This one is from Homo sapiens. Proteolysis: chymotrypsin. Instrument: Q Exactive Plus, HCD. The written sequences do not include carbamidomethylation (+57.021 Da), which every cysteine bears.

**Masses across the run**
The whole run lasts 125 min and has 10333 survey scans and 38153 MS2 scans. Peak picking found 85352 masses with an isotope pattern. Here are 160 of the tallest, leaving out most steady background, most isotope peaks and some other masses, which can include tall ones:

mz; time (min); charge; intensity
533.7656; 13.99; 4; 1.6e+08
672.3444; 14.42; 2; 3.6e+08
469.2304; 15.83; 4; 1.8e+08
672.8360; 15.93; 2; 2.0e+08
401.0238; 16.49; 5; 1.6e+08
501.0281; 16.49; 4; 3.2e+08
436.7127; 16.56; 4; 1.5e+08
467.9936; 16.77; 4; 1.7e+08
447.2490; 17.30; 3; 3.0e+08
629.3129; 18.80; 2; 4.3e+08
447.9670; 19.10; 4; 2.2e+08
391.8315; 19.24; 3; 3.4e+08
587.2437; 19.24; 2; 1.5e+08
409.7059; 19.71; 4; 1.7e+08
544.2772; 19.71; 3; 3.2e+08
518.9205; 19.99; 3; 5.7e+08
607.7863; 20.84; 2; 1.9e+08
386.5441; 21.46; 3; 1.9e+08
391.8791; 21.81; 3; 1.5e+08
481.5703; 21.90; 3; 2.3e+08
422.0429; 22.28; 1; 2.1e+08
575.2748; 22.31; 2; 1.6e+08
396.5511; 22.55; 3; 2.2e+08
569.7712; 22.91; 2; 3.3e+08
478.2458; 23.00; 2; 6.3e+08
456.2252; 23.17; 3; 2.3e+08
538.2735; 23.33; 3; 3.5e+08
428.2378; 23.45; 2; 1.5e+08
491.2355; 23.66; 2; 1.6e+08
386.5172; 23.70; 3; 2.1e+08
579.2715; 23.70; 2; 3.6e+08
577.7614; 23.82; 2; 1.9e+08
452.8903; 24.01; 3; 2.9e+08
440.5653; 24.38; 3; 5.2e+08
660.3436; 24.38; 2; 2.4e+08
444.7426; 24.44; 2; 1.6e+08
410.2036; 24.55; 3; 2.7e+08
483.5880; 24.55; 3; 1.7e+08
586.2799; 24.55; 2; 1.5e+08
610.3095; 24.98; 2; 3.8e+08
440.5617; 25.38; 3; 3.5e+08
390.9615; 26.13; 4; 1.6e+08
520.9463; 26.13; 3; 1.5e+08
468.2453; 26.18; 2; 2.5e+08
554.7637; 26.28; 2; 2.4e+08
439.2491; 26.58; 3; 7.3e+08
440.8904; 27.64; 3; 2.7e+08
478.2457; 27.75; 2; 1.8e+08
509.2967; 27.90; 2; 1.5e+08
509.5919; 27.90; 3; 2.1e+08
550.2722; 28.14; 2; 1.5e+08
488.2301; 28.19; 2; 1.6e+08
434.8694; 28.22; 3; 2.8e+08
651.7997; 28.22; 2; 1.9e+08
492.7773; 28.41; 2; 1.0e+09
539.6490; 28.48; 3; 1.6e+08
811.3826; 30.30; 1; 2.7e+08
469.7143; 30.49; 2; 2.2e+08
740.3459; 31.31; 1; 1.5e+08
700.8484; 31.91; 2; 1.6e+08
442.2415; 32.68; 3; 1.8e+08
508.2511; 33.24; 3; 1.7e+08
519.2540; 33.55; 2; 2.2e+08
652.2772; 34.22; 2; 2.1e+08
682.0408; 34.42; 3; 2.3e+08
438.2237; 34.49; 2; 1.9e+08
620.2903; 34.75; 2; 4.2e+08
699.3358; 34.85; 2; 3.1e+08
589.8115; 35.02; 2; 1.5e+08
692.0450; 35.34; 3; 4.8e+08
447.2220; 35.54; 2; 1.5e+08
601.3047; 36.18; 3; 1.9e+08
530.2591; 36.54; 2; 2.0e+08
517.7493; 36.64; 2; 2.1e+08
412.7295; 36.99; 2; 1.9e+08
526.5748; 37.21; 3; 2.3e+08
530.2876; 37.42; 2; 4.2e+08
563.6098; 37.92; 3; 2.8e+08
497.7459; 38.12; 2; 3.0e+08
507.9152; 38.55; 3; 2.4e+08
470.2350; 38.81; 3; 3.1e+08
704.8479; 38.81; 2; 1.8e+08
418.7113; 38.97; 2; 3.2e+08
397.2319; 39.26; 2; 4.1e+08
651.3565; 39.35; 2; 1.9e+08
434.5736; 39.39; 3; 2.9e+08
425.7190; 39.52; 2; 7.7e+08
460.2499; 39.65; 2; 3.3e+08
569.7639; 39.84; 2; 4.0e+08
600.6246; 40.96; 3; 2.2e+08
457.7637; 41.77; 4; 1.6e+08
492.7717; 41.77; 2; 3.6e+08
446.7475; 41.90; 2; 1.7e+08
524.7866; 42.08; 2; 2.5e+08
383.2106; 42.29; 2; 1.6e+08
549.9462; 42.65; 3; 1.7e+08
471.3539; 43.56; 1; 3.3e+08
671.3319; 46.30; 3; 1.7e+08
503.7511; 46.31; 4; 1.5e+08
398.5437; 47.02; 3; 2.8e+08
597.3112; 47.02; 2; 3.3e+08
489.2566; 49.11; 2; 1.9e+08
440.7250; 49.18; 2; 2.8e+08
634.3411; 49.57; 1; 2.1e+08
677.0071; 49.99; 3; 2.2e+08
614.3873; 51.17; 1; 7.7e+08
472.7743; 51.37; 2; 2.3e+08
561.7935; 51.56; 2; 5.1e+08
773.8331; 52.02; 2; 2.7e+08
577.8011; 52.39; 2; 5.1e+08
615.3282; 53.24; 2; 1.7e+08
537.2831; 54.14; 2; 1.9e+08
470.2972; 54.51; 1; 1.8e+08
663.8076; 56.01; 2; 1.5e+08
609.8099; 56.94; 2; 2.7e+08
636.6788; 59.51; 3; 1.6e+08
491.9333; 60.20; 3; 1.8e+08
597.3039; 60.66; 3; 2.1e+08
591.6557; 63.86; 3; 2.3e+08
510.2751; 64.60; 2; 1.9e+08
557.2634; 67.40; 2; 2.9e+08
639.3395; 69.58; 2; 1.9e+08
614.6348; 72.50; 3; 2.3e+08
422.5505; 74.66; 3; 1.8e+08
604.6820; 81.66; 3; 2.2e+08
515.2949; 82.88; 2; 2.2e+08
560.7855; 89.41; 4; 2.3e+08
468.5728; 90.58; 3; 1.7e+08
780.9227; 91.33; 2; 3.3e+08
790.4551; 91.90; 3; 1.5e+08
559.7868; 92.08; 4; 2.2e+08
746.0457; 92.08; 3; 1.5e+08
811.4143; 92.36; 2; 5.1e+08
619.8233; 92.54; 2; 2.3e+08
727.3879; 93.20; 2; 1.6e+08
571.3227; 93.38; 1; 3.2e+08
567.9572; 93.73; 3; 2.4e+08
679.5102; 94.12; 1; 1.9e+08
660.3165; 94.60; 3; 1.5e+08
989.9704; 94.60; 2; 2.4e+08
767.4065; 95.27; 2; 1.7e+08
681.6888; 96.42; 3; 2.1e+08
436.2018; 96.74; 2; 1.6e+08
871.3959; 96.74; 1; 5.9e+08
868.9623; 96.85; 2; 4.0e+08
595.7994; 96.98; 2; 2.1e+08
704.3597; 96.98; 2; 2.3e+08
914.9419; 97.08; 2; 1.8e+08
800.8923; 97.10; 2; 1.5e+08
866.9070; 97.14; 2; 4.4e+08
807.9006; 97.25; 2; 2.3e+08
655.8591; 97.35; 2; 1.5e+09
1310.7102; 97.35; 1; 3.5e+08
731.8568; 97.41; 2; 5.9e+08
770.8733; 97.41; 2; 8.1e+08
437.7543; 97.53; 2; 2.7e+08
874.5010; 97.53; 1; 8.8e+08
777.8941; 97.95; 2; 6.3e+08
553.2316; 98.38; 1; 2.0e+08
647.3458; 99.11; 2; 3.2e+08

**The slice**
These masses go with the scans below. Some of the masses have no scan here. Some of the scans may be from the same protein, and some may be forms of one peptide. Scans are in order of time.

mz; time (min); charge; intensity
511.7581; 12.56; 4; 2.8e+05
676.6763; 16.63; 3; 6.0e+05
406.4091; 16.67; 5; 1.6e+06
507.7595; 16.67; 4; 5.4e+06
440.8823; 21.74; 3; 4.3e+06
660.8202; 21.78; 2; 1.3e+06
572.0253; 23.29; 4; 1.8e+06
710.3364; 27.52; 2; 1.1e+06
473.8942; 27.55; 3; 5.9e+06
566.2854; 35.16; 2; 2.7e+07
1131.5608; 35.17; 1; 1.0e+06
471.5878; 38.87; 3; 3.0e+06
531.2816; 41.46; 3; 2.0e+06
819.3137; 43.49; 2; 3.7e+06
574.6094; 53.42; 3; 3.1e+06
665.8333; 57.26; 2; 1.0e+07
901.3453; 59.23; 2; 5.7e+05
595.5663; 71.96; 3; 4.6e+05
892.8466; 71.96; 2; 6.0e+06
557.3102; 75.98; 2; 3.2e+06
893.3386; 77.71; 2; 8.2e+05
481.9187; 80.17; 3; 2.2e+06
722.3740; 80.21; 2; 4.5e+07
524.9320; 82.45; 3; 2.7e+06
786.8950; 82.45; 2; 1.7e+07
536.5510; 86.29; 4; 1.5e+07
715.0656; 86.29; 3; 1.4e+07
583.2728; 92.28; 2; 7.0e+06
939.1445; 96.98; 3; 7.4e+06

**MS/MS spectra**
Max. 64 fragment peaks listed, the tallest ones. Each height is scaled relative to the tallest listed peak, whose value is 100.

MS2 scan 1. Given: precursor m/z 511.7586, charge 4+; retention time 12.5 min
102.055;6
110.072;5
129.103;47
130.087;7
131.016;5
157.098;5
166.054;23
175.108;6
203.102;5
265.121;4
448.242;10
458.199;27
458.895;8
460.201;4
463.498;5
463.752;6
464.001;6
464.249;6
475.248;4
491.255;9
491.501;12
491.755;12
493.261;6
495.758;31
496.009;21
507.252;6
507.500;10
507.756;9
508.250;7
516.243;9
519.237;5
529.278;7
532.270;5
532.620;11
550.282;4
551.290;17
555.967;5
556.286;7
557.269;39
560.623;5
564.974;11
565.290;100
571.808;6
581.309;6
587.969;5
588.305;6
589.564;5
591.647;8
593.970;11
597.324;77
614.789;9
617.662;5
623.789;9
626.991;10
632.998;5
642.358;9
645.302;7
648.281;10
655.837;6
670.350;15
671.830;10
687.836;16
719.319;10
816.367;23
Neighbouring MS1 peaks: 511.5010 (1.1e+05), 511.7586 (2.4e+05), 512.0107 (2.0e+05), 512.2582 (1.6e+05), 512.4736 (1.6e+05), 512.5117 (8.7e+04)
Fragment matches: 166.054 -> y1; 265.121 -> y2; 508.250 -> y4; 645.302 -> y5; 623.789 -> y10 2+; 687.836 -> y11 2+; 458.895 -> y11 3+; 458.199 -> b4; 557.269 -> b5; 670.350 -> b6; 464.249 -> b8 2+; 571.808 -> b10 2+; 593.970 -> b15 3+; 626.991 -> b16 3+; 614.789 -> y10-H2O 2+; 655.837 -> y11-CH4SO 2+; 642.358 -> a6; 495.758 -> prec-CH4SO 4+; 507.252 -> prec-H2O 4+; 507.500 -> prec-NH3 4+; 102.055 -> imm(E); 110.072 -> imm(H); 496.009 -> prec-CH4SO 4+ M+1; 507.756 -> prec-NH3 4+ M+1
Putative peptide: RDGEVIKESKQEHKDVM[Oxidation]
Est. probability: 0.99
From: Glial fibrillary acidic protein (GFAP, P14136)

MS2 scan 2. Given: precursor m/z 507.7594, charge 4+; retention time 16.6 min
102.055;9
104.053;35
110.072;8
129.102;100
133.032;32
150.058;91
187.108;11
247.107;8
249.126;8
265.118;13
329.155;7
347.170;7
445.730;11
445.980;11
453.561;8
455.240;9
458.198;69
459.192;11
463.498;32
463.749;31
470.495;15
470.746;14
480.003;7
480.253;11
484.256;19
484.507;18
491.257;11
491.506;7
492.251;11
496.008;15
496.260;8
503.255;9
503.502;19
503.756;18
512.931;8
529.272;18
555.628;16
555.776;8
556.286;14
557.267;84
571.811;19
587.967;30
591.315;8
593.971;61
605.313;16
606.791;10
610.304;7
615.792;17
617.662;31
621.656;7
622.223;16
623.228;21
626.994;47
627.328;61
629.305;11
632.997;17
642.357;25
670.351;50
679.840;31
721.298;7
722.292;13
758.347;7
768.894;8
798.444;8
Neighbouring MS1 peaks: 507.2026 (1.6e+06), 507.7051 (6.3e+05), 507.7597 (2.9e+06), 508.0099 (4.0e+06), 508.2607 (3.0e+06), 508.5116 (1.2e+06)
Against scan 1, the neutral mass is about 16.00 Da lighter. Recurring here: scan 1's b4, b5, b6, b10 2+, b15 3+ and b16 3+. Shifted by that mass, divided by the ion's charge: scan 1's y1 to 150.058, y2 to 249.126, y4 to 492.251, y5 to 629.305, y10 2+ to 615.792.
Fragment matches: 150.058 -> y1; 249.126 -> y2; 492.251 -> y4; 629.305 -> y5; 758.347 -> y6; 615.792 -> y10 2+; 679.840 -> y11 2+; 453.561 -> y11 3+; 491.257 -> y12 3+; 329.155 -> b3; 458.198 -> b4; 557.267 -> b5; 670.351 -> b6; 798.444 -> b7; 571.811 -> b10 2+; 768.894 -> b13 2+; 512.931 -> b13 3+; 555.628 -> b14 3+; 593.971 -> b15 3+; 626.994 -> b16 3+; 606.791 -> y10-H2O 2+; 455.240 -> b8-H2O 2+; 627.328 -> b11-NH3 2+; 529.272 -> a5; 642.357 -> a6; 503.255 -> prec-H2O 4+; 503.502 -> prec-NH3 4+; 480.253 -> int. HKDV; 102.055 -> imm(E); 104.053 -> imm(M); 110.072 -> imm(H); 503.756 -> prec-NH3 4+ M+1
Putative peptide: RDGEVIKESKQEHKDVM
Est. probability: 0.99
From: Glial fibrillary acidic protein (GFAP, P14136)

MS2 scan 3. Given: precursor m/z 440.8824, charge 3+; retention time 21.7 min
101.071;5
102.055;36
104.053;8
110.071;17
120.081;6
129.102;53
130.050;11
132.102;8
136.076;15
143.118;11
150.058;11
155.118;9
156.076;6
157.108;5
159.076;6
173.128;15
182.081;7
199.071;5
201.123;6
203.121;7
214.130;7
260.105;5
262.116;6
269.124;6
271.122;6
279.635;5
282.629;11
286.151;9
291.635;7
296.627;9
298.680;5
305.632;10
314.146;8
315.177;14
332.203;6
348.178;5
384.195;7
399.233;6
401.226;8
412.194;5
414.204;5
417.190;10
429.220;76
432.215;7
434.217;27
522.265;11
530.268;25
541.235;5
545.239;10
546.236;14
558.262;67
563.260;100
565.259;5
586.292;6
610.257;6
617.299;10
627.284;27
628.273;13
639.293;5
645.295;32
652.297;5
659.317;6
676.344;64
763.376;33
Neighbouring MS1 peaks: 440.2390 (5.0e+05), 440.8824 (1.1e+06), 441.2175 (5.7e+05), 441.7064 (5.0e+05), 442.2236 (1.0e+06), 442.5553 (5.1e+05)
Fragment matches: 150.058 -> y1; 434.217 -> y3; 563.260 -> y4; 676.344 -> y5; 763.376 -> y6; 214.130 -> b2; 315.177 -> b3; 429.220 -> b4; 558.262 -> b5; 279.635 -> b5 2+; 645.295 -> b6; 522.265 -> b9 2+; 586.292 -> b10 2+; 260.105 -> y2-H2O; 417.190 -> y3-NH3; 546.236 -> y4-NH3; 659.317 -> y5-NH3; 412.194 -> b4-NH3; 541.235 -> b5-NH3; 271.122 -> b5-NH3 2+; 627.284 -> b6-H2O; 628.273 -> b6-NH3; 314.146 -> b6-H2O 2+; 401.226 -> a4; 530.268 -> a5; 617.299 -> a6; 159.076 -> int. GT; 173.128 -> int. SL-CO; 201.123 -> int. SL; 286.151 -> int. ER; 399.233 -> int. LER; 101.071 -> imm(Q); 102.055 -> imm(E); 104.053 -> imm(M)
Putative peptide: RGTNESLERQM
Est. probability: 0.99
From: Glial fibrillary acidic protein (GFAP, P14136)

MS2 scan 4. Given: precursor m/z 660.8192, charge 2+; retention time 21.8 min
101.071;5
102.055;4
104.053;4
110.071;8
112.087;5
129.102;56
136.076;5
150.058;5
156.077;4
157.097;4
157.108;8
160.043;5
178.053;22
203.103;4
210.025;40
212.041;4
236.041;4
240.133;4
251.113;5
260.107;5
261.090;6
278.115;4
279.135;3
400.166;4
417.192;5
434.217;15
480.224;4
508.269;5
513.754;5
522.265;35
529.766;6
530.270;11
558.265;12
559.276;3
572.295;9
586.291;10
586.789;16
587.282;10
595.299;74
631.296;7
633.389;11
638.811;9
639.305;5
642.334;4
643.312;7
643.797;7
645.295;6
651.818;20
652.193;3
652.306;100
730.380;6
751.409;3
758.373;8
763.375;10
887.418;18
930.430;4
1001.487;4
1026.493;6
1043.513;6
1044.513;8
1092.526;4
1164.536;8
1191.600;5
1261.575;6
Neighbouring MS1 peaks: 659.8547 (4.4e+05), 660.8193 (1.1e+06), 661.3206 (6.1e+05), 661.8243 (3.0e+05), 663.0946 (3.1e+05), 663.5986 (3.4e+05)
The same neutral mass as scan 3, in a different charge state and at about the same time. Shared peaks include that scan's b5, b6, b9 2+, b10 2+, y1, y3 and y6.
Fragment matches: 150.058 -> y1; 278.115 -> y2; 434.217 -> y3; 763.375 -> y6; 1164.536 -> y10; 558.265 -> b5; 645.295 -> b6; 758.373 -> b7; 887.418 -> b8; 1043.513 -> b9; 522.265 -> b9 2+; 586.291 -> b10 2+; 260.107 -> y2-H2O; 261.090 -> y2-NH3; 417.192 -> y3-NH3; 1026.493 -> b9-NH3; 513.754 -> b9-NH3 2+; 530.270 -> a5; 730.380 -> a7; 651.818 -> prec-H2O 2+; 652.306 -> prec-NH3 2+; 101.071 -> imm(Q); 102.055 -> imm(E); 104.053 -> imm(M); 112.087 -> imm(R-NH3); 1044.513 -> b9 M+1
Putative peptide: RGTNESLERQM
Est. probability: 0.99
From: Glial fibrillary acidic protein (GFAP, P14136)

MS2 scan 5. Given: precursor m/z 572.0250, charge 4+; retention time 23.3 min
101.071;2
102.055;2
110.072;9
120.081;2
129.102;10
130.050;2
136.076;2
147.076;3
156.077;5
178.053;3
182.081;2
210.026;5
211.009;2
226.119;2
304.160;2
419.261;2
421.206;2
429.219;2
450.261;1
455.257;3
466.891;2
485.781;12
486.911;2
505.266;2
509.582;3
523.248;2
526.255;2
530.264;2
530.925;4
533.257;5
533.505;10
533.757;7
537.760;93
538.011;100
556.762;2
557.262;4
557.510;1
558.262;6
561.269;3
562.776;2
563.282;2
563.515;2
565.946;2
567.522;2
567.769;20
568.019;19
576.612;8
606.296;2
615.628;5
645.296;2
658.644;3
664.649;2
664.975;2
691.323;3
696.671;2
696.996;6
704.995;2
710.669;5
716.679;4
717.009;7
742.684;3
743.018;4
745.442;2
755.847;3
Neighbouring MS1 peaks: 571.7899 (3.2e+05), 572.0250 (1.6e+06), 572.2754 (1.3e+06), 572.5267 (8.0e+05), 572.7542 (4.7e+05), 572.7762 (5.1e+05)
Relative to scan 3, this peptide measures about 964.45 Da heavier. Shared peaks include that scan's b4, b5 and b6.
Fragment matches: 156.077 -> y1; 466.891 -> y10 3+; 576.612 -> y13 3+; 691.323 -> y16 3+; 429.219 -> b4; 558.262 -> b5; 645.296 -> b6; 486.911 -> b12 3+; 615.628 -> b15 3+; 658.644 -> b16 3+; 710.669 -> b17 3+; 755.847 -> y11-NH3 2+; 530.264 -> a5; 567.522 -> prec-H2O 4+; 567.769 -> prec-NH3 4+; 101.071 -> imm(Q); 102.055 -> imm(E); 110.072 -> imm(H); 568.019 -> prec-NH3 4+ M+1
Putative peptide: RGTNESLERQMREQEERH
Est. probability: 0.90
From: Glial fibrillary acidic protein (GFAP, P14136)

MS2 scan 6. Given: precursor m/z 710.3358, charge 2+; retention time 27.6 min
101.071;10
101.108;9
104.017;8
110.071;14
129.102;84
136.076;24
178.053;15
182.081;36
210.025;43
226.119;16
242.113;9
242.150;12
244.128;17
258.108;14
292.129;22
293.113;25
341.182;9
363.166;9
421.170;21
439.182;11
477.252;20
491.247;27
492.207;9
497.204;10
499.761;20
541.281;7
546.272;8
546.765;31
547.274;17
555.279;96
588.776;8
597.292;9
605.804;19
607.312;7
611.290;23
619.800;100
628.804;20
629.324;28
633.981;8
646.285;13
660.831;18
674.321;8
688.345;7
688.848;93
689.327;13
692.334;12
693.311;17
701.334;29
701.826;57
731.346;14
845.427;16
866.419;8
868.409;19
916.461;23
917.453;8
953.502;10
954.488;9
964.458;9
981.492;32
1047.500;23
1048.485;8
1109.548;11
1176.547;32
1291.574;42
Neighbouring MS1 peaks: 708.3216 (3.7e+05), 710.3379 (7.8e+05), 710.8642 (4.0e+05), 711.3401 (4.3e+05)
Fragment matches: 182.081 -> y1; 439.182 -> y3; 689.327 -> y5; 845.427 -> y6; 916.461 -> y7; 1047.500 -> y8; 1176.547 -> y9; 588.776 -> y9 2+; 1291.574 -> y10; 646.285 -> y10 2+; 244.128 -> b2; 731.346 -> b6; 868.409 -> b7; 981.492 -> b8; 491.247 -> b8 2+; 1109.548 -> b9; 555.279 -> b9 2+; 619.800 -> b10 2+; 293.113 -> y2-H2O; 421.170 -> y3-H2O; 226.119 -> b2-H2O; 964.458 -> b8-NH3; 546.272 -> b9-H2O 2+; 546.765 -> b9-NH3 2+; 611.290 -> b10-NH3 2+; 101.108 -> a1; 953.502 -> a8; 701.334 -> prec-H2O 2+; 701.826 -> prec-NH3 2+; 242.150 -> int. LQ; 258.108 -> int. QE; 101.071 -> imm(Q); 110.071 -> imm(H); 136.076 -> imm(Y)
Putative peptide: KDEMARHLQEY
Est. probability: 0.99
From: Glial fibrillary acidic protein (GFAP, P14136)

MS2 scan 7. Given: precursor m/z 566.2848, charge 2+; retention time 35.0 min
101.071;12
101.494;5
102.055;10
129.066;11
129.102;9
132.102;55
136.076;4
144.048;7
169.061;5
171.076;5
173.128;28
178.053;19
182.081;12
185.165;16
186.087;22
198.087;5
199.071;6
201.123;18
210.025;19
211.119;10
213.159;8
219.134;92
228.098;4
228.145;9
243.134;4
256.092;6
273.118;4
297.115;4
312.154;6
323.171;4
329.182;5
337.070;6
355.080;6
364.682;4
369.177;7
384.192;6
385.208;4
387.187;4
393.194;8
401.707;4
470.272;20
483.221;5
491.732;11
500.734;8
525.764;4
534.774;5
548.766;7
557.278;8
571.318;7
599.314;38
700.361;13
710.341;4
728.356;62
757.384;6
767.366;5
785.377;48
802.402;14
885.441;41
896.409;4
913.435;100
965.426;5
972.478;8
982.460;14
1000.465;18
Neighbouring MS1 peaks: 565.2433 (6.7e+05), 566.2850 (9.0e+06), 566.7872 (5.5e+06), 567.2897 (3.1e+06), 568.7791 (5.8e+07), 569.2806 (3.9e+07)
Fragment matches: 132.102 -> y1; 219.134 -> y2; 228.145 -> b2; 470.272 -> b4; 599.314 -> b5; 728.356 -> b6; 364.682 -> b6 2+; 785.377 -> b7; 393.194 -> b7 2+; 913.435 -> b8; 1000.465 -> b9; 500.734 -> b9 2+; 201.123 -> y2-H2O; 329.182 -> y3-H2O; 387.187 -> y4-NH3; 211.119 -> b2-NH3; 710.341 -> b6-H2O; 767.366 -> b7-H2O; 896.409 -> b8-NH3; 982.460 -> b9-H2O; 491.732 -> b9-H2O 2+; 571.318 -> a5; 700.361 -> a6; 757.384 -> a7; 885.441 -> a8; 972.478 -> a9; 557.278 -> prec-H2O 2+; 186.087 -> int. GQ; 243.134 -> int. LE; 273.118 -> int. GQS; 101.071 -> imm(Q); 102.055 -> imm(E)
Putative peptide: ARLEEEGQSL
Est. probability: 0.99
From: Glial fibrillary acidic protein (GFAP, P14136)

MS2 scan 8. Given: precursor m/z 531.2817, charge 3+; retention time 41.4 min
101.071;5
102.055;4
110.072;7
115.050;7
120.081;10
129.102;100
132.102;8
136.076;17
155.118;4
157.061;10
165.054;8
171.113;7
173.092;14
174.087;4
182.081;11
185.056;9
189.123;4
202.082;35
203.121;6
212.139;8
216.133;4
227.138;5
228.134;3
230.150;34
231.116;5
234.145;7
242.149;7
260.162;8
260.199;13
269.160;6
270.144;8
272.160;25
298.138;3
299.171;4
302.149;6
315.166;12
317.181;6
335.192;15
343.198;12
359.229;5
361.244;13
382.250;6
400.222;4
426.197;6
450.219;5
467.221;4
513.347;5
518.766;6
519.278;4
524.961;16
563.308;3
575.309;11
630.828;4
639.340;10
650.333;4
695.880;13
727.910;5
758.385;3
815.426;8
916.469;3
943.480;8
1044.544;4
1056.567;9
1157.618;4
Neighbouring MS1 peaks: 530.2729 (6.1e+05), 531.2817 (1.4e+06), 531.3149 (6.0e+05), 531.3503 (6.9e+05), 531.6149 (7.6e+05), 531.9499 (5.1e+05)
Fragment matches: 234.145 -> y2; 335.192 -> y3; 450.219 -> y4; 563.308 -> y5; 650.333 -> y6; 518.766 -> y9 2+; 575.309 -> y10 2+; 639.340 -> y11 2+; 695.880 -> y12 2+; 202.082 -> b2; 315.166 -> b3; 216.133 -> y2-H2O; 317.181 -> y3-H2O; 630.828 -> y11-NH3 2+; 185.056 -> b2-NH3; 298.138 -> b3-NH3; 426.197 -> b4-NH3; 174.087 -> a2; 101.071 -> imm(Q); 102.055 -> imm(E)
Putative peptide: SNLQIRETSLDTKS
Est. probability: 0.99
From: Glial fibrillary acidic protein (GFAP, P14136)

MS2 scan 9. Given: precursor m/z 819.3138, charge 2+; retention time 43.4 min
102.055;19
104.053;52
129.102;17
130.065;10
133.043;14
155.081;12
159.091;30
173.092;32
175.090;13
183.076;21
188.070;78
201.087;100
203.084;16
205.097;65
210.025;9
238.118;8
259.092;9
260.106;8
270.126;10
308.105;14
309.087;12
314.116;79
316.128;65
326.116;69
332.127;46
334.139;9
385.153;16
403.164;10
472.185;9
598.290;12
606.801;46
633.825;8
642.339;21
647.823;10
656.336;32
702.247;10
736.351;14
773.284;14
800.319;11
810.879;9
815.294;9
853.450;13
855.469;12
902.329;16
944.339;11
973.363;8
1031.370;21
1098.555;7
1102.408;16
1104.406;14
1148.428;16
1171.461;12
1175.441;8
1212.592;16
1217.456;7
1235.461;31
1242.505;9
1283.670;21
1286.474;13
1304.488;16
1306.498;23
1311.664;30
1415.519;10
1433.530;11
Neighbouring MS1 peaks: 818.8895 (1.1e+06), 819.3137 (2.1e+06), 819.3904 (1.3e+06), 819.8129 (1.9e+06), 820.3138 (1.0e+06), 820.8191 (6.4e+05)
Fragment matches: 205.097 -> y1; 334.139 -> y2; 800.319 -> y6; 1148.428 -> y9; 1235.461 -> y10; 1306.498 -> y11; 201.087 -> b2; 332.127 -> b3; 403.164 -> b4; 1104.406 -> b10; 1175.441 -> b11; 1304.488 -> b12; 1433.530 -> b13; 316.128 -> y2-H2O; 1171.461 -> y10-CH4SO; 1217.456 -> y10-H2O; 1242.505 -> y11-CH4SO; 183.076 -> b2-H2O; 314.116 -> b3-H2O; 385.153 -> b4-H2O; 472.185 -> b5-H2O; 1286.474 -> b12-H2O; 1415.519 -> b13-H2O; 102.055 -> a1; 173.092 -> a2; 175.090 -> int. AM-CO; 203.084 -> int. AM; 259.092 -> int. EE; 104.053 -> imm(M); 159.091 -> imm(W)
Putative peptide: EAMASSNM[Oxidation]HEAEEW
Est. probability: 0.99
From: Glial fibrillary acidic protein (GFAP, P14136)

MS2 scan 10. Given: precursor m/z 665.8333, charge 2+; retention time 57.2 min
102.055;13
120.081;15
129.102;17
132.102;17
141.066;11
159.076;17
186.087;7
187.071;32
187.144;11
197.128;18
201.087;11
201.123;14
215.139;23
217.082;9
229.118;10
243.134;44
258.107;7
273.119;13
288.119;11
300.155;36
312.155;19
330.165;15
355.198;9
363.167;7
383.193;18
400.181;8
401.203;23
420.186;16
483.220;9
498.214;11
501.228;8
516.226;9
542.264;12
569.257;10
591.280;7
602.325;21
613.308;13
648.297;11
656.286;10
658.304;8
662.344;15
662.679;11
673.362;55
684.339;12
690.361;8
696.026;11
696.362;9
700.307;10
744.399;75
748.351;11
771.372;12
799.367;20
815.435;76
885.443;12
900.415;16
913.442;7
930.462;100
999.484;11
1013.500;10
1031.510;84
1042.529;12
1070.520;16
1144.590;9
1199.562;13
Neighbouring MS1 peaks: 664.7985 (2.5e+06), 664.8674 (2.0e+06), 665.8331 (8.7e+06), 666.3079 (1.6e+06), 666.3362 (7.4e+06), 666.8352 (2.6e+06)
Fragment matches: 132.102 -> y1; 602.325 -> y5; 673.362 -> y6; 744.399 -> y7; 815.435 -> y8; 930.462 -> y9; 1031.510 -> y10; 1144.590 -> y11; 187.071 -> b2; 300.155 -> b3; 401.203 -> b4; 516.226 -> b5; 658.304 -> b7; 885.443 -> b9; 999.484 -> b10; 1070.520 -> b11; 1199.562 -> b12; 243.134 -> y2-H2O; 913.442 -> y9-NH3; 1013.500 -> y10-H2O; 383.193 -> b4-H2O; 498.214 -> b5-H2O; 569.257 -> b6-H2O; 591.280 -> b12-H2O 2+; 159.076 -> a2; 1042.529 -> a11; 186.087 -> int. NA; 187.144 -> int. LT-CO; 197.128 -> int. LT-H2O; 201.087 -> int. AE; 201.123 -> int. DL-CO; 215.139 -> int. LT; 217.082 -> int. TD; 229.118 -> int. DL; 258.107 -> int. DAA; 288.119 -> int. TDA; 312.155 -> int. DLT-H2O; 330.165 -> int. DLT; 102.055 -> imm(E)
Putative peptide: ADLTDAAARNAEL
Est. probability: 0.99
From: Glial fibrillary acidic protein (GFAP, P14136)

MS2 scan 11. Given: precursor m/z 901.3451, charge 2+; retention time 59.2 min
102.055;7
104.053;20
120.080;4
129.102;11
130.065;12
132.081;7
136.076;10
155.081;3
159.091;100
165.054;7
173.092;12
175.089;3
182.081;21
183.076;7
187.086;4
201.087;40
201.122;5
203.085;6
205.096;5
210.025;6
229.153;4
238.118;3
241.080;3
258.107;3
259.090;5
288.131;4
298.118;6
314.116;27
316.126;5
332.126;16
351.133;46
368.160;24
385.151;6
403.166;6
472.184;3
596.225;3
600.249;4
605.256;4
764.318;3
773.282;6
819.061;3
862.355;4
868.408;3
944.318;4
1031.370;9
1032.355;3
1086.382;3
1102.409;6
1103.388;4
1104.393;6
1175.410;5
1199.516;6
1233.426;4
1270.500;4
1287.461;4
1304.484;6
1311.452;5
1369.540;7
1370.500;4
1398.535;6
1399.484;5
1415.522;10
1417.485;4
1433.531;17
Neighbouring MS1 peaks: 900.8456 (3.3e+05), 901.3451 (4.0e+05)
Fragment matches: 182.081 -> y1; 368.160 -> y2; 1398.535 -> y11; 201.087 -> b2; 332.126 -> b3; 403.166 -> b4; 1104.393 -> b10; 1304.484 -> b12; 1433.531 -> b13; 183.076 -> b2-H2O; 314.116 -> b3-H2O; 385.151 -> b4-H2O; 472.184 -> b5-H2O; 1086.382 -> b10-H2O; 1287.461 -> b12-NH3; 1369.540 -> b13-CH4SO; 1415.522 -> b13-H2O; 102.055 -> a1; 173.092 -> a2; 175.089 -> int. AM-CO; 203.085 -> int. AM; 241.080 -> int. EE-H2O; 259.090 -> int. EE; 298.118 -> int. EW-H2O; 316.126 -> int. EW; 104.053 -> imm(M); 136.076 -> imm(Y); 159.091 -> imm(W)
Putative peptide: EAMASSNM[Oxidation]HEAEEWY isolated at M+1
Est. probability: 0.98
From: Glial fibrillary acidic protein (GFAP, P14136)

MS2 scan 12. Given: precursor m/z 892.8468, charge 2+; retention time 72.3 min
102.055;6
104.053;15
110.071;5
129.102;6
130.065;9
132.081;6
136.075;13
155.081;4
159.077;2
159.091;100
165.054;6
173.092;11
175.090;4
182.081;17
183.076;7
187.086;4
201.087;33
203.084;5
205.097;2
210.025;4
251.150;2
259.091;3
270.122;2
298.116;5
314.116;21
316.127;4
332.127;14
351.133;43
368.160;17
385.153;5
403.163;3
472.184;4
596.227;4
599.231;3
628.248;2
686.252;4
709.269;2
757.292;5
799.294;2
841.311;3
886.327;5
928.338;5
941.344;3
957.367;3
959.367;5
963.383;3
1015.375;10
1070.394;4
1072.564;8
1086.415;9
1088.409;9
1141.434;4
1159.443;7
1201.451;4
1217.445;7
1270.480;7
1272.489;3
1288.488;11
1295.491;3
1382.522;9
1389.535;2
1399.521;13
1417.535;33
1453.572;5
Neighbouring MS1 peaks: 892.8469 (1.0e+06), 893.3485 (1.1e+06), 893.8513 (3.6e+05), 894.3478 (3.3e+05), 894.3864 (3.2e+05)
Compared with scan 9, the neutral mass is about 147.07 Da heavier. Shared peaks include scan 9's b2, b3 and b4. Moved by the same mass: that scan's y9 to 1295.491 (y10 here), y10 to 1382.522 (y11 here), y11 to 1453.572 (y12 here).
Fragment matches: 182.081 -> y1; 368.160 -> y2; 963.383 -> y7; 1295.491 -> y10; 1382.522 -> y11; 1453.572 -> y12; 201.087 -> b2; 332.127 -> b3; 403.163 -> b4; 959.367 -> b9; 1088.409 -> b10; 1159.443 -> b11; 1288.488 -> b12; 1417.535 -> b13; 709.269 -> b13 2+; 596.227 -> y9-NH3 2+; 183.076 -> b2-H2O; 314.116 -> b3-H2O; 385.153 -> b4-H2O; 472.184 -> b5-H2O; 941.344 -> b9-H2O; 1070.394 -> b10-H2O; 1141.434 -> b11-H2O; 1270.480 -> b12-H2O; 1399.521 -> b13-H2O; 102.055 -> a1; 173.092 -> a2; 1389.535 -> a13; 159.077 -> int. AS; 175.090 -> int. AM-CO; 203.084 -> int. AM; 259.091 -> int. EE; 298.116 -> int. EW-H2O; 316.127 -> int. EW; 104.053 -> imm(M); 110.071 -> imm(H); 136.075 -> imm(Y); 159.091 -> imm(W)
Putative peptide: EAMASSNMHEAEEWY
Est. probability: 0.99
From: Glial fibrillary acidic protein (GFAP, P14136)

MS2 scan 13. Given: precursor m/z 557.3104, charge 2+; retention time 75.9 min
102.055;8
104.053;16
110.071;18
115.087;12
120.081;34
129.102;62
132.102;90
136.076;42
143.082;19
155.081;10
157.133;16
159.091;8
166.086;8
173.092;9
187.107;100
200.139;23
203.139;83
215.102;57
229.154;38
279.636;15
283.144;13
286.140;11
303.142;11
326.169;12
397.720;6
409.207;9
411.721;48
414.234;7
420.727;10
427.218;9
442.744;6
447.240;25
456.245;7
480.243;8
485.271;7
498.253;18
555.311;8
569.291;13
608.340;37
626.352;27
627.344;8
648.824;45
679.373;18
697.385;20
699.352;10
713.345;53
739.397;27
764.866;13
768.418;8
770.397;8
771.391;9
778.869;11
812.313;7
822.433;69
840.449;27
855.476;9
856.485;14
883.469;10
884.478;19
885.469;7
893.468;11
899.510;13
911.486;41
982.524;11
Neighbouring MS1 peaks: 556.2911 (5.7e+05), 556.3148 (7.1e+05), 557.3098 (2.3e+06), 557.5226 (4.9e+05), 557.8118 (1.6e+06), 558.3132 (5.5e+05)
Fragment matches: 132.102 -> y1; 203.139 -> y2; 215.102 -> b2; 286.140 -> b3; 414.234 -> b4; 739.397 -> b7; 840.449 -> b8; 420.727 -> b8 2+; 911.486 -> b9; 456.245 -> b9 2+; 982.524 -> b10; 822.433 -> b8-H2O; 411.721 -> b8-H2O 2+; 893.468 -> b9-H2O; 447.240 -> b9-H2O 2+; 187.107 -> a2; 115.087 -> int. AA-CO; 143.082 -> int. AA; 155.081 -> int. TA-H2O; 173.092 -> int. TA; 200.139 -> int. AK; 326.169 -> int. PDL; 427.218 -> int. PDLT; 498.253 -> int. PDLTA; 569.291 -> int. PDLTAA
Putative peptide: DVAKPDLTAAL
Est. probability: 0.99
From: Glial fibrillary acidic protein (GFAP, P14136)

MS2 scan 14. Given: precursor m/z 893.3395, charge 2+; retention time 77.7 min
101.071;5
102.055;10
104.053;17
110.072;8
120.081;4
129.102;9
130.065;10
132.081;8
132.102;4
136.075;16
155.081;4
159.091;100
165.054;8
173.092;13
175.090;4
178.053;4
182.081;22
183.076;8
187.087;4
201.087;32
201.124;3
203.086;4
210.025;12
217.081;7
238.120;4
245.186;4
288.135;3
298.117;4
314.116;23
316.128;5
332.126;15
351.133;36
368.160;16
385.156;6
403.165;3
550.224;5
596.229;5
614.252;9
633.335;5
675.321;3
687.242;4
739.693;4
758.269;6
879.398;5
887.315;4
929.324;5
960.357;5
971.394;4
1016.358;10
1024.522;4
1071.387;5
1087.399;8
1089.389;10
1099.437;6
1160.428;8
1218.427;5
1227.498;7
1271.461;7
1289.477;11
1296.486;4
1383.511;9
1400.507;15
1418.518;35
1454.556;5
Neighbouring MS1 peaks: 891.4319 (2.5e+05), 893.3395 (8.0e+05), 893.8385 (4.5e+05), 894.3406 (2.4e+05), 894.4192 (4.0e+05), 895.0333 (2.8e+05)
Against scan 12, this peptide measures about 0.99 Da heavier. Recurring here: that scan's b2, b3, b4, y1 and y2. Shifted by that mass: scan 12's b9 to 960.357, b10 to 1089.389, b11 to 1160.428, b12 to 1289.477, b13 to 1418.518.
Fragment matches: 182.081 -> y1; 368.160 -> y2; 1296.486 -> y10; 1383.511 -> y11; 1454.556 -> y12; 201.087 -> b2; 332.126 -> b3; 403.165 -> b4; 960.357 -> b9; 1089.389 -> b10; 1160.428 -> b11; 1289.477 -> b12; 1418.518 -> b13; 596.229 -> y9-H2O 2+; 183.076 -> b2-H2O; 314.116 -> b3-H2O; 385.156 -> b4-H2O; 1071.387 -> b10-H2O; 1271.461 -> b12-H2O; 1400.507 -> b13-H2O; 102.055 -> a1; 173.092 -> a2; 175.090 -> int. AM-CO; 203.086 -> int. AM; 288.135 -> int. EW-CO; 298.117 -> int. EW-H2O; 316.128 -> int. EW; 104.053 -> imm(M); 110.072 -> imm(H); 136.075 -> imm(Y); 159.091 -> imm(W)
Putative peptide: EAMASSN[Deamidated]MHEAEEWY
Est. probability: 0.90
From: Glial fibrillary acidic protein (GFAP, P14136)

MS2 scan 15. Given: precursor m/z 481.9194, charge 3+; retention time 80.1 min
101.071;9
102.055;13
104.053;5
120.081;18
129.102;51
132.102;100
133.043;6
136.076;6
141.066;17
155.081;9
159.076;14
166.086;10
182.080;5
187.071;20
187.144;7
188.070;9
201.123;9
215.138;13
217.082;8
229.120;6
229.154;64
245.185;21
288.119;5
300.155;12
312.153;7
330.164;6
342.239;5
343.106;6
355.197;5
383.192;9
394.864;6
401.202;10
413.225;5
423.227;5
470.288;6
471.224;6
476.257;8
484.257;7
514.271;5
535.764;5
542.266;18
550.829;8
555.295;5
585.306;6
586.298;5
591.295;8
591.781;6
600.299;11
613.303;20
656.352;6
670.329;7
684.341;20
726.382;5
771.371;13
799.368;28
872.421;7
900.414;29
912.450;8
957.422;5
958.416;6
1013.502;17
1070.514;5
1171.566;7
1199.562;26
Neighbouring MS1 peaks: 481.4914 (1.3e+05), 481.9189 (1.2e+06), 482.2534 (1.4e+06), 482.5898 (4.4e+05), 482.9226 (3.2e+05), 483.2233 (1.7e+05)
Compared with scan 10, this peptide measures about 113.08 Da heavier. Recurring here: scan 10's b2, b3, b4, b11, b12 and y1.
Fragment matches: 132.102 -> y1; 245.185 -> y2; 187.071 -> b2; 300.155 -> b3; 401.202 -> b4; 1070.514 -> b11; 535.764 -> b11 2+; 1199.562 -> b12; 383.192 -> b4-H2O; 159.076 -> a2; 1171.566 -> a12; 288.119 -> int. TDA; 312.153 -> int. DLT-H2O; 330.164 -> int. DLT; 413.225 -> int. AARN; 102.055 -> imm(E)
Putative peptide: ADLTDAAARNAELL
Est. probability: 0.90
From: Glial fibrillary acidic protein (GFAP, P14136)

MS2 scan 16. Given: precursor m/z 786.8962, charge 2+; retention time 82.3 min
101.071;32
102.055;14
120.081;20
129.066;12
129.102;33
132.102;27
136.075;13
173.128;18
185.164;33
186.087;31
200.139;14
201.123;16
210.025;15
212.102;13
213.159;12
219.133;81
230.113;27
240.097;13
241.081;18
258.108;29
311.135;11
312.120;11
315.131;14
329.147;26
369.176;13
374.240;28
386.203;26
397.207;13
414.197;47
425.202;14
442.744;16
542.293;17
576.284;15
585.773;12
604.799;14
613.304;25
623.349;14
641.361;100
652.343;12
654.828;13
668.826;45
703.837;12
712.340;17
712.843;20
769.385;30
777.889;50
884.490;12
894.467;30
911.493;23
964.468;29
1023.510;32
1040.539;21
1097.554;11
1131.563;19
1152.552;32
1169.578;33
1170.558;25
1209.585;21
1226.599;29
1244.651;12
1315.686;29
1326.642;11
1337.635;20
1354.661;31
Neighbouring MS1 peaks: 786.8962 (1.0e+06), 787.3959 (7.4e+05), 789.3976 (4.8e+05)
Relative to scan 7, the neutral mass is about 441.22 Da heavier. The peaks in common include that scan's y1 and y2. Moved by the same mass: that scan's b4 to 911.493 (b8 here), b5 to 1040.539 (b9 here), b6 to 1169.578 (b10 here), b7 to 1226.599 (b11 here), b8 to 1354.661 (b12 here).
Fragment matches: 132.102 -> y1; 219.133 -> y2; 1131.563 -> y10; 1244.651 -> y11; 1315.686 -> y12; 258.108 -> b2; 329.147 -> b3; 911.493 -> b8; 1040.539 -> b9; 1169.578 -> b10; 1226.599 -> b11; 1354.661 -> b12; 201.123 -> y2-H2O; 386.203 -> y4-H2O; 240.097 -> b2-H2O; 241.081 -> b2-NH3; 311.135 -> b3-H2O; 312.120 -> b3-NH3; 425.202 -> b4-NH3; 652.343 -> b6-NH3; 894.467 -> b8-NH3; 1023.510 -> b9-NH3; 1152.552 -> b10-NH3; 576.284 -> b10-H2O 2+; 1209.585 -> b11-NH3; 604.799 -> b11-H2O 2+; 1337.635 -> b12-NH3; 668.826 -> b12-H2O 2+; 712.340 -> b13-H2O 2+; 712.843 -> b13-NH3 2+; 101.071 -> a1; 230.113 -> a2; 777.889 -> prec-H2O 2+; 186.087 -> int. GQ; 315.131 -> int. EGQ; 102.055 -> imm(E)
Putative peptide: QEALARLEEEGQSL
Est. probability: 0.99
From: Glial fibrillary acidic protein (GFAP, P14136)

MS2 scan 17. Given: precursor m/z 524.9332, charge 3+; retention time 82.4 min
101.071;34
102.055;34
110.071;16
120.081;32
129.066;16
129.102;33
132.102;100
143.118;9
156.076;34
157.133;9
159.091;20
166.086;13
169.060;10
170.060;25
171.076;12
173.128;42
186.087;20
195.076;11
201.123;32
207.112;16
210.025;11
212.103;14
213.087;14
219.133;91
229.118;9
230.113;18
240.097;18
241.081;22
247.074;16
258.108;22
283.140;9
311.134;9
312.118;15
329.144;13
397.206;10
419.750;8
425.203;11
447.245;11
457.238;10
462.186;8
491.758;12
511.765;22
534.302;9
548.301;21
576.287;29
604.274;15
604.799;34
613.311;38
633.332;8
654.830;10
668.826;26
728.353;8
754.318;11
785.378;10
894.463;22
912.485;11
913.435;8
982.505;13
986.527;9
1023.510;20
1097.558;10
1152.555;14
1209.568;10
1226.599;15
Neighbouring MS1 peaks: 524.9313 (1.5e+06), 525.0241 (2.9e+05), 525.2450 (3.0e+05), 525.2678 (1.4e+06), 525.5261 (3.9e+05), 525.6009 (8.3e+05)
Same neutral mass as scan 16, at another charge and at about the same time. Shared peaks include scan 16's b2, b3, b11, y1 and y2.
Fragment matches: 132.102 -> y1; 219.133 -> y2; 258.108 -> b2; 329.144 -> b3; 1226.599 -> b11; 201.123 -> y2-H2O; 240.097 -> b2-H2O; 241.081 -> b2-NH3; 311.134 -> b3-H2O; 312.118 -> b3-NH3; 425.203 -> b4-NH3; 894.463 -> b8-NH3; 447.245 -> b8-H2O 2+; 1023.510 -> b9-NH3; 511.765 -> b9-H2O 2+; 1152.555 -> b10-NH3; 576.287 -> b10-H2O 2+; 1209.568 -> b11-NH3; 604.799 -> b11-H2O 2+; 668.826 -> b12-H2O 2+; 101.071 -> a1; 230.113 -> a2; 186.087 -> int. GQ; 102.055 -> imm(E)
Putative peptide: QEALARLEEEGQSL
Est. probability: 0.90
From: Glial fibrillary acidic protein (GFAP, P14136)

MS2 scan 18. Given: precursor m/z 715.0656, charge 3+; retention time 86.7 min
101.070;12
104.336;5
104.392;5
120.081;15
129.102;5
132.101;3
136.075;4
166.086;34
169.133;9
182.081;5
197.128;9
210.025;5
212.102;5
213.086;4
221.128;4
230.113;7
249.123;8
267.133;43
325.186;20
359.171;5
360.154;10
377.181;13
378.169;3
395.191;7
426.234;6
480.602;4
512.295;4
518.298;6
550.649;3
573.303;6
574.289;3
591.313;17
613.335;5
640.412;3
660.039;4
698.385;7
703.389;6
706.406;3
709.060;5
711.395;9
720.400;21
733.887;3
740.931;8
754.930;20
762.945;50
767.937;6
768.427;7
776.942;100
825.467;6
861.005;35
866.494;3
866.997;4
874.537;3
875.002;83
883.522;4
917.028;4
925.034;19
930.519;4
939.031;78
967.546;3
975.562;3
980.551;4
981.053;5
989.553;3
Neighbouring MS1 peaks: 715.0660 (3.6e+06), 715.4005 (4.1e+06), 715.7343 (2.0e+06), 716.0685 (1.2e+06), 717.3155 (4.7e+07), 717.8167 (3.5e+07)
Fragment matches: 166.086 -> y1; 267.133 -> y2; 395.191 -> y3; 591.313 -> y5; 640.412 -> b5; 613.335 -> b10 2+; 720.400 -> b12 2+; 776.942 -> b13 2+; 825.467 -> b14 2+; 875.002 -> b15 2+; 939.031 -> b16 2+; 989.553 -> b17 2+; 249.123 -> y2-H2O; 377.181 -> y3-H2O; 378.169 -> y3-NH3; 573.303 -> y5-H2O; 574.289 -> y5-NH3; 711.395 -> b12-H2O 2+; 767.937 -> b13-H2O 2+; 768.427 -> b13-NH3 2+; 866.494 -> b15-NH3 2+; 930.519 -> b16-NH3 2+; 980.551 -> b17-H2O 2+; 709.060 -> prec-H2O 3+; 169.133 -> int. PV-CO; 197.128 -> int. PV; 212.102 -> int. QT-H2O; 230.113 -> int. QT; 325.186 -> int. PVQ; 426.234 -> int. PVQT; 101.070 -> imm(Q); 120.081 -> imm(F); 866.997 -> b15-NH3 2+ M+1; 981.053 -> b17-H2O 2+ M+1
Putative peptide: RKLLEGEENRITIPVQTF
Est. probability: 0.90
From: Glial fibrillary acidic protein (GFAP, P14136)

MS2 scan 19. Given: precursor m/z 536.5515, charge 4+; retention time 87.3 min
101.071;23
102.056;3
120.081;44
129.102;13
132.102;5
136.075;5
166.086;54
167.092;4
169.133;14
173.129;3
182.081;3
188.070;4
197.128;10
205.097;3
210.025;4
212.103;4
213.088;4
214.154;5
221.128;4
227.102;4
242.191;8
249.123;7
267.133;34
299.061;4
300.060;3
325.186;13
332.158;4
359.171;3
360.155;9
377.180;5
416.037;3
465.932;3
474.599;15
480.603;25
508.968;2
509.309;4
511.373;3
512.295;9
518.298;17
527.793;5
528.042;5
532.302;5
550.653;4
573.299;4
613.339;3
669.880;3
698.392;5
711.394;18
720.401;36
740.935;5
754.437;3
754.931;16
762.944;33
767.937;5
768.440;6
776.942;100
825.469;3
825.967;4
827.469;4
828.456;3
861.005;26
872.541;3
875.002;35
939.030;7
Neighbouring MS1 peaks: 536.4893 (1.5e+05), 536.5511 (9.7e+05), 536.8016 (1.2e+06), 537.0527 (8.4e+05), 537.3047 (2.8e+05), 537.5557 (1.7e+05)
The same neutral mass as scan 18, in a different charge state. The peaks in common include that scan's b10 2+, b12 2+, b13 2+, b14 2+, b15 2+, b16 2+, y1 and y2.
Fragment matches: 166.086 -> y1; 267.133 -> y2; 511.373 -> b4; 613.339 -> b10 2+; 669.880 -> b11 2+; 720.401 -> b12 2+; 480.603 -> b12 3+; 776.942 -> b13 2+; 518.298 -> b13 3+; 825.469 -> b14 2+; 550.653 -> b14 3+; 875.002 -> b15 2+; 939.030 -> b16 2+; 249.123 -> y2-H2O; 377.180 -> y3-H2O; 573.299 -> y5-H2O; 711.394 -> b12-H2O 2+; 767.937 -> b13-H2O 2+; 169.133 -> int. PV-CO; 197.128 -> int. PV; 325.186 -> int. PVQ; 101.071 -> imm(Q); 102.056 -> imm(E); 120.081 -> imm(F); 768.440 -> b13-H2O 2+ M+1; 825.967 -> b14 2+ M+1
Putative peptide: RKLLEGEENRITIPVQTF
Est. probability: 0.99
From: Glial fibrillary acidic protein (GFAP, P14136)

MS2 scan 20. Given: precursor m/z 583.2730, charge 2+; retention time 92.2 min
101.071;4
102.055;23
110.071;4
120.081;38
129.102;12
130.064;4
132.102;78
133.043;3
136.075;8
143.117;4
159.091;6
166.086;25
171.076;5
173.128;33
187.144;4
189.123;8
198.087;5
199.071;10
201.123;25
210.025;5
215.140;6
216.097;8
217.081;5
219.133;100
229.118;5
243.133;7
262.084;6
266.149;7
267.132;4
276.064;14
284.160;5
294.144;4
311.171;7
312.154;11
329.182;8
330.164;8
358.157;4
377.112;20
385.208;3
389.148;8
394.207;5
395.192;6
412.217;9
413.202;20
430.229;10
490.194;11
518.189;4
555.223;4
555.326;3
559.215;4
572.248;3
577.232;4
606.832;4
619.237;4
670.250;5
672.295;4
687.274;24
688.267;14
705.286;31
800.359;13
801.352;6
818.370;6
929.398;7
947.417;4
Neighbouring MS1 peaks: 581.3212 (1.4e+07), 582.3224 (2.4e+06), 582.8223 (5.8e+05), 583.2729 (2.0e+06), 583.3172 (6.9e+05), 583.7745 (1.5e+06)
Fragment matches: 132.102 -> y1; 219.133 -> y2; 216.097 -> b2; 329.182 -> b3; 430.229 -> b4; 705.286 -> b6; 818.370 -> b7; 947.417 -> b8; 201.123 -> y2-H2O; 330.164 -> y3-H2O; 198.087 -> b2-H2O; 199.071 -> b2-NH3; 311.171 -> b3-H2O; 312.154 -> b3-NH3; 412.217 -> b4-H2O; 413.202 -> b4-NH3; 572.248 -> b5-H2O; 687.274 -> b6-H2O; 800.359 -> b7-H2O; 929.398 -> b8-H2O; 101.071 -> a1; 187.144 -> int. LT-CO; 215.140 -> int. LT; 217.081 -> int. ES; 229.118 -> int. DL; 243.133 -> int. LE; 262.084 -> int. TC; 276.064 -> int. CD; 377.112 -> int. TCD; 389.148 -> int. CDL; 490.194 -> int. LTCD; 518.189 -> int. CDLE; 102.055 -> imm(E); 133.043 -> imm(C(cam))
Putative peptide: QSLTCDLESL
Est. probability: 0.99
From: Glial fibrillary acidic protein (GFAP, P14136)

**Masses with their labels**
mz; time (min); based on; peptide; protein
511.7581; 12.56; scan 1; RDGEVIKESKQEHKDVM[Oxidation]; GFAP
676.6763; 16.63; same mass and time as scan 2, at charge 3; RDGEVIKESKQEHKDVM; GFAP
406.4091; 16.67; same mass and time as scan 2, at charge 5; RDGEVIKESKQEHKDVM; GFAP
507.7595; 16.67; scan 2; RDGEVIKESKQEHKDVM; GFAP
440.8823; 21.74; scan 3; RGTNESLERQM; GFAP
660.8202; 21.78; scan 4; RGTNESLERQM; GFAP
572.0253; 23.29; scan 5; RGTNESLERQMREQEERH; GFAP
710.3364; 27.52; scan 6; KDEMARHLQEY; GFAP
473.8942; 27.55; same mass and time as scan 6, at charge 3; KDEMARHLQEY; GFAP
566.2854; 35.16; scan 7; ARLEEEGQSL; GFAP
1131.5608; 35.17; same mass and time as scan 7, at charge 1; ARLEEEGQSL; GFAP
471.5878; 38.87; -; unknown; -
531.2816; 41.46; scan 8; SNLQIRETSLDTKS; GFAP
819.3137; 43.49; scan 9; EAMASSNM[Oxidation]HEAEEW; GFAP
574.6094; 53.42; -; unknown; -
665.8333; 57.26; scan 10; ADLTDAAARNAEL; GFAP
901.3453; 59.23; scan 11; EAMASSNM[Oxidation]HEAEEWY isolated at M+1; GFAP
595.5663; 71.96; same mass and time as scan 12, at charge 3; EAMASSNMHEAEEWY; GFAP
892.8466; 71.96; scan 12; EAMASSNMHEAEEWY; GFAP
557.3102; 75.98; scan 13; DVAKPDLTAAL; GFAP
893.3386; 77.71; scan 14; EAMASSN[Deamidated]MHEAEEWY; GFAP
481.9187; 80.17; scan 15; ADLTDAAARNAELL; GFAP
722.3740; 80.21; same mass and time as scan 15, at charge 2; ADLTDAAARNAELL; GFAP
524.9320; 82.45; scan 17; QEALARLEEEGQSL; GFAP
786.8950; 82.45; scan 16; QEALARLEEEGQSL; GFAP
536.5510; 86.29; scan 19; RKLLEGEENRITIPVQTF; GFAP
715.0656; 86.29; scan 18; RKLLEGEENRITIPVQTF; GFAP
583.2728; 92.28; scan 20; QSLTCDLESL; GFAP
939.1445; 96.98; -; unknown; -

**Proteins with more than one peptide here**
- Scans 1, 2, 3, 4, 5, 6, 7, 8, 9, 10, 11, 12, 13, 14, 15, 16, 17, 18, 19 and 20: 14 peptides of Glial fibrillary acidic protein (GFAP, P14136). These scans cover residues 225-235, 243-257, 262-275, 290-317, 325-349, 367-398 and 416-432 of its 432 residues.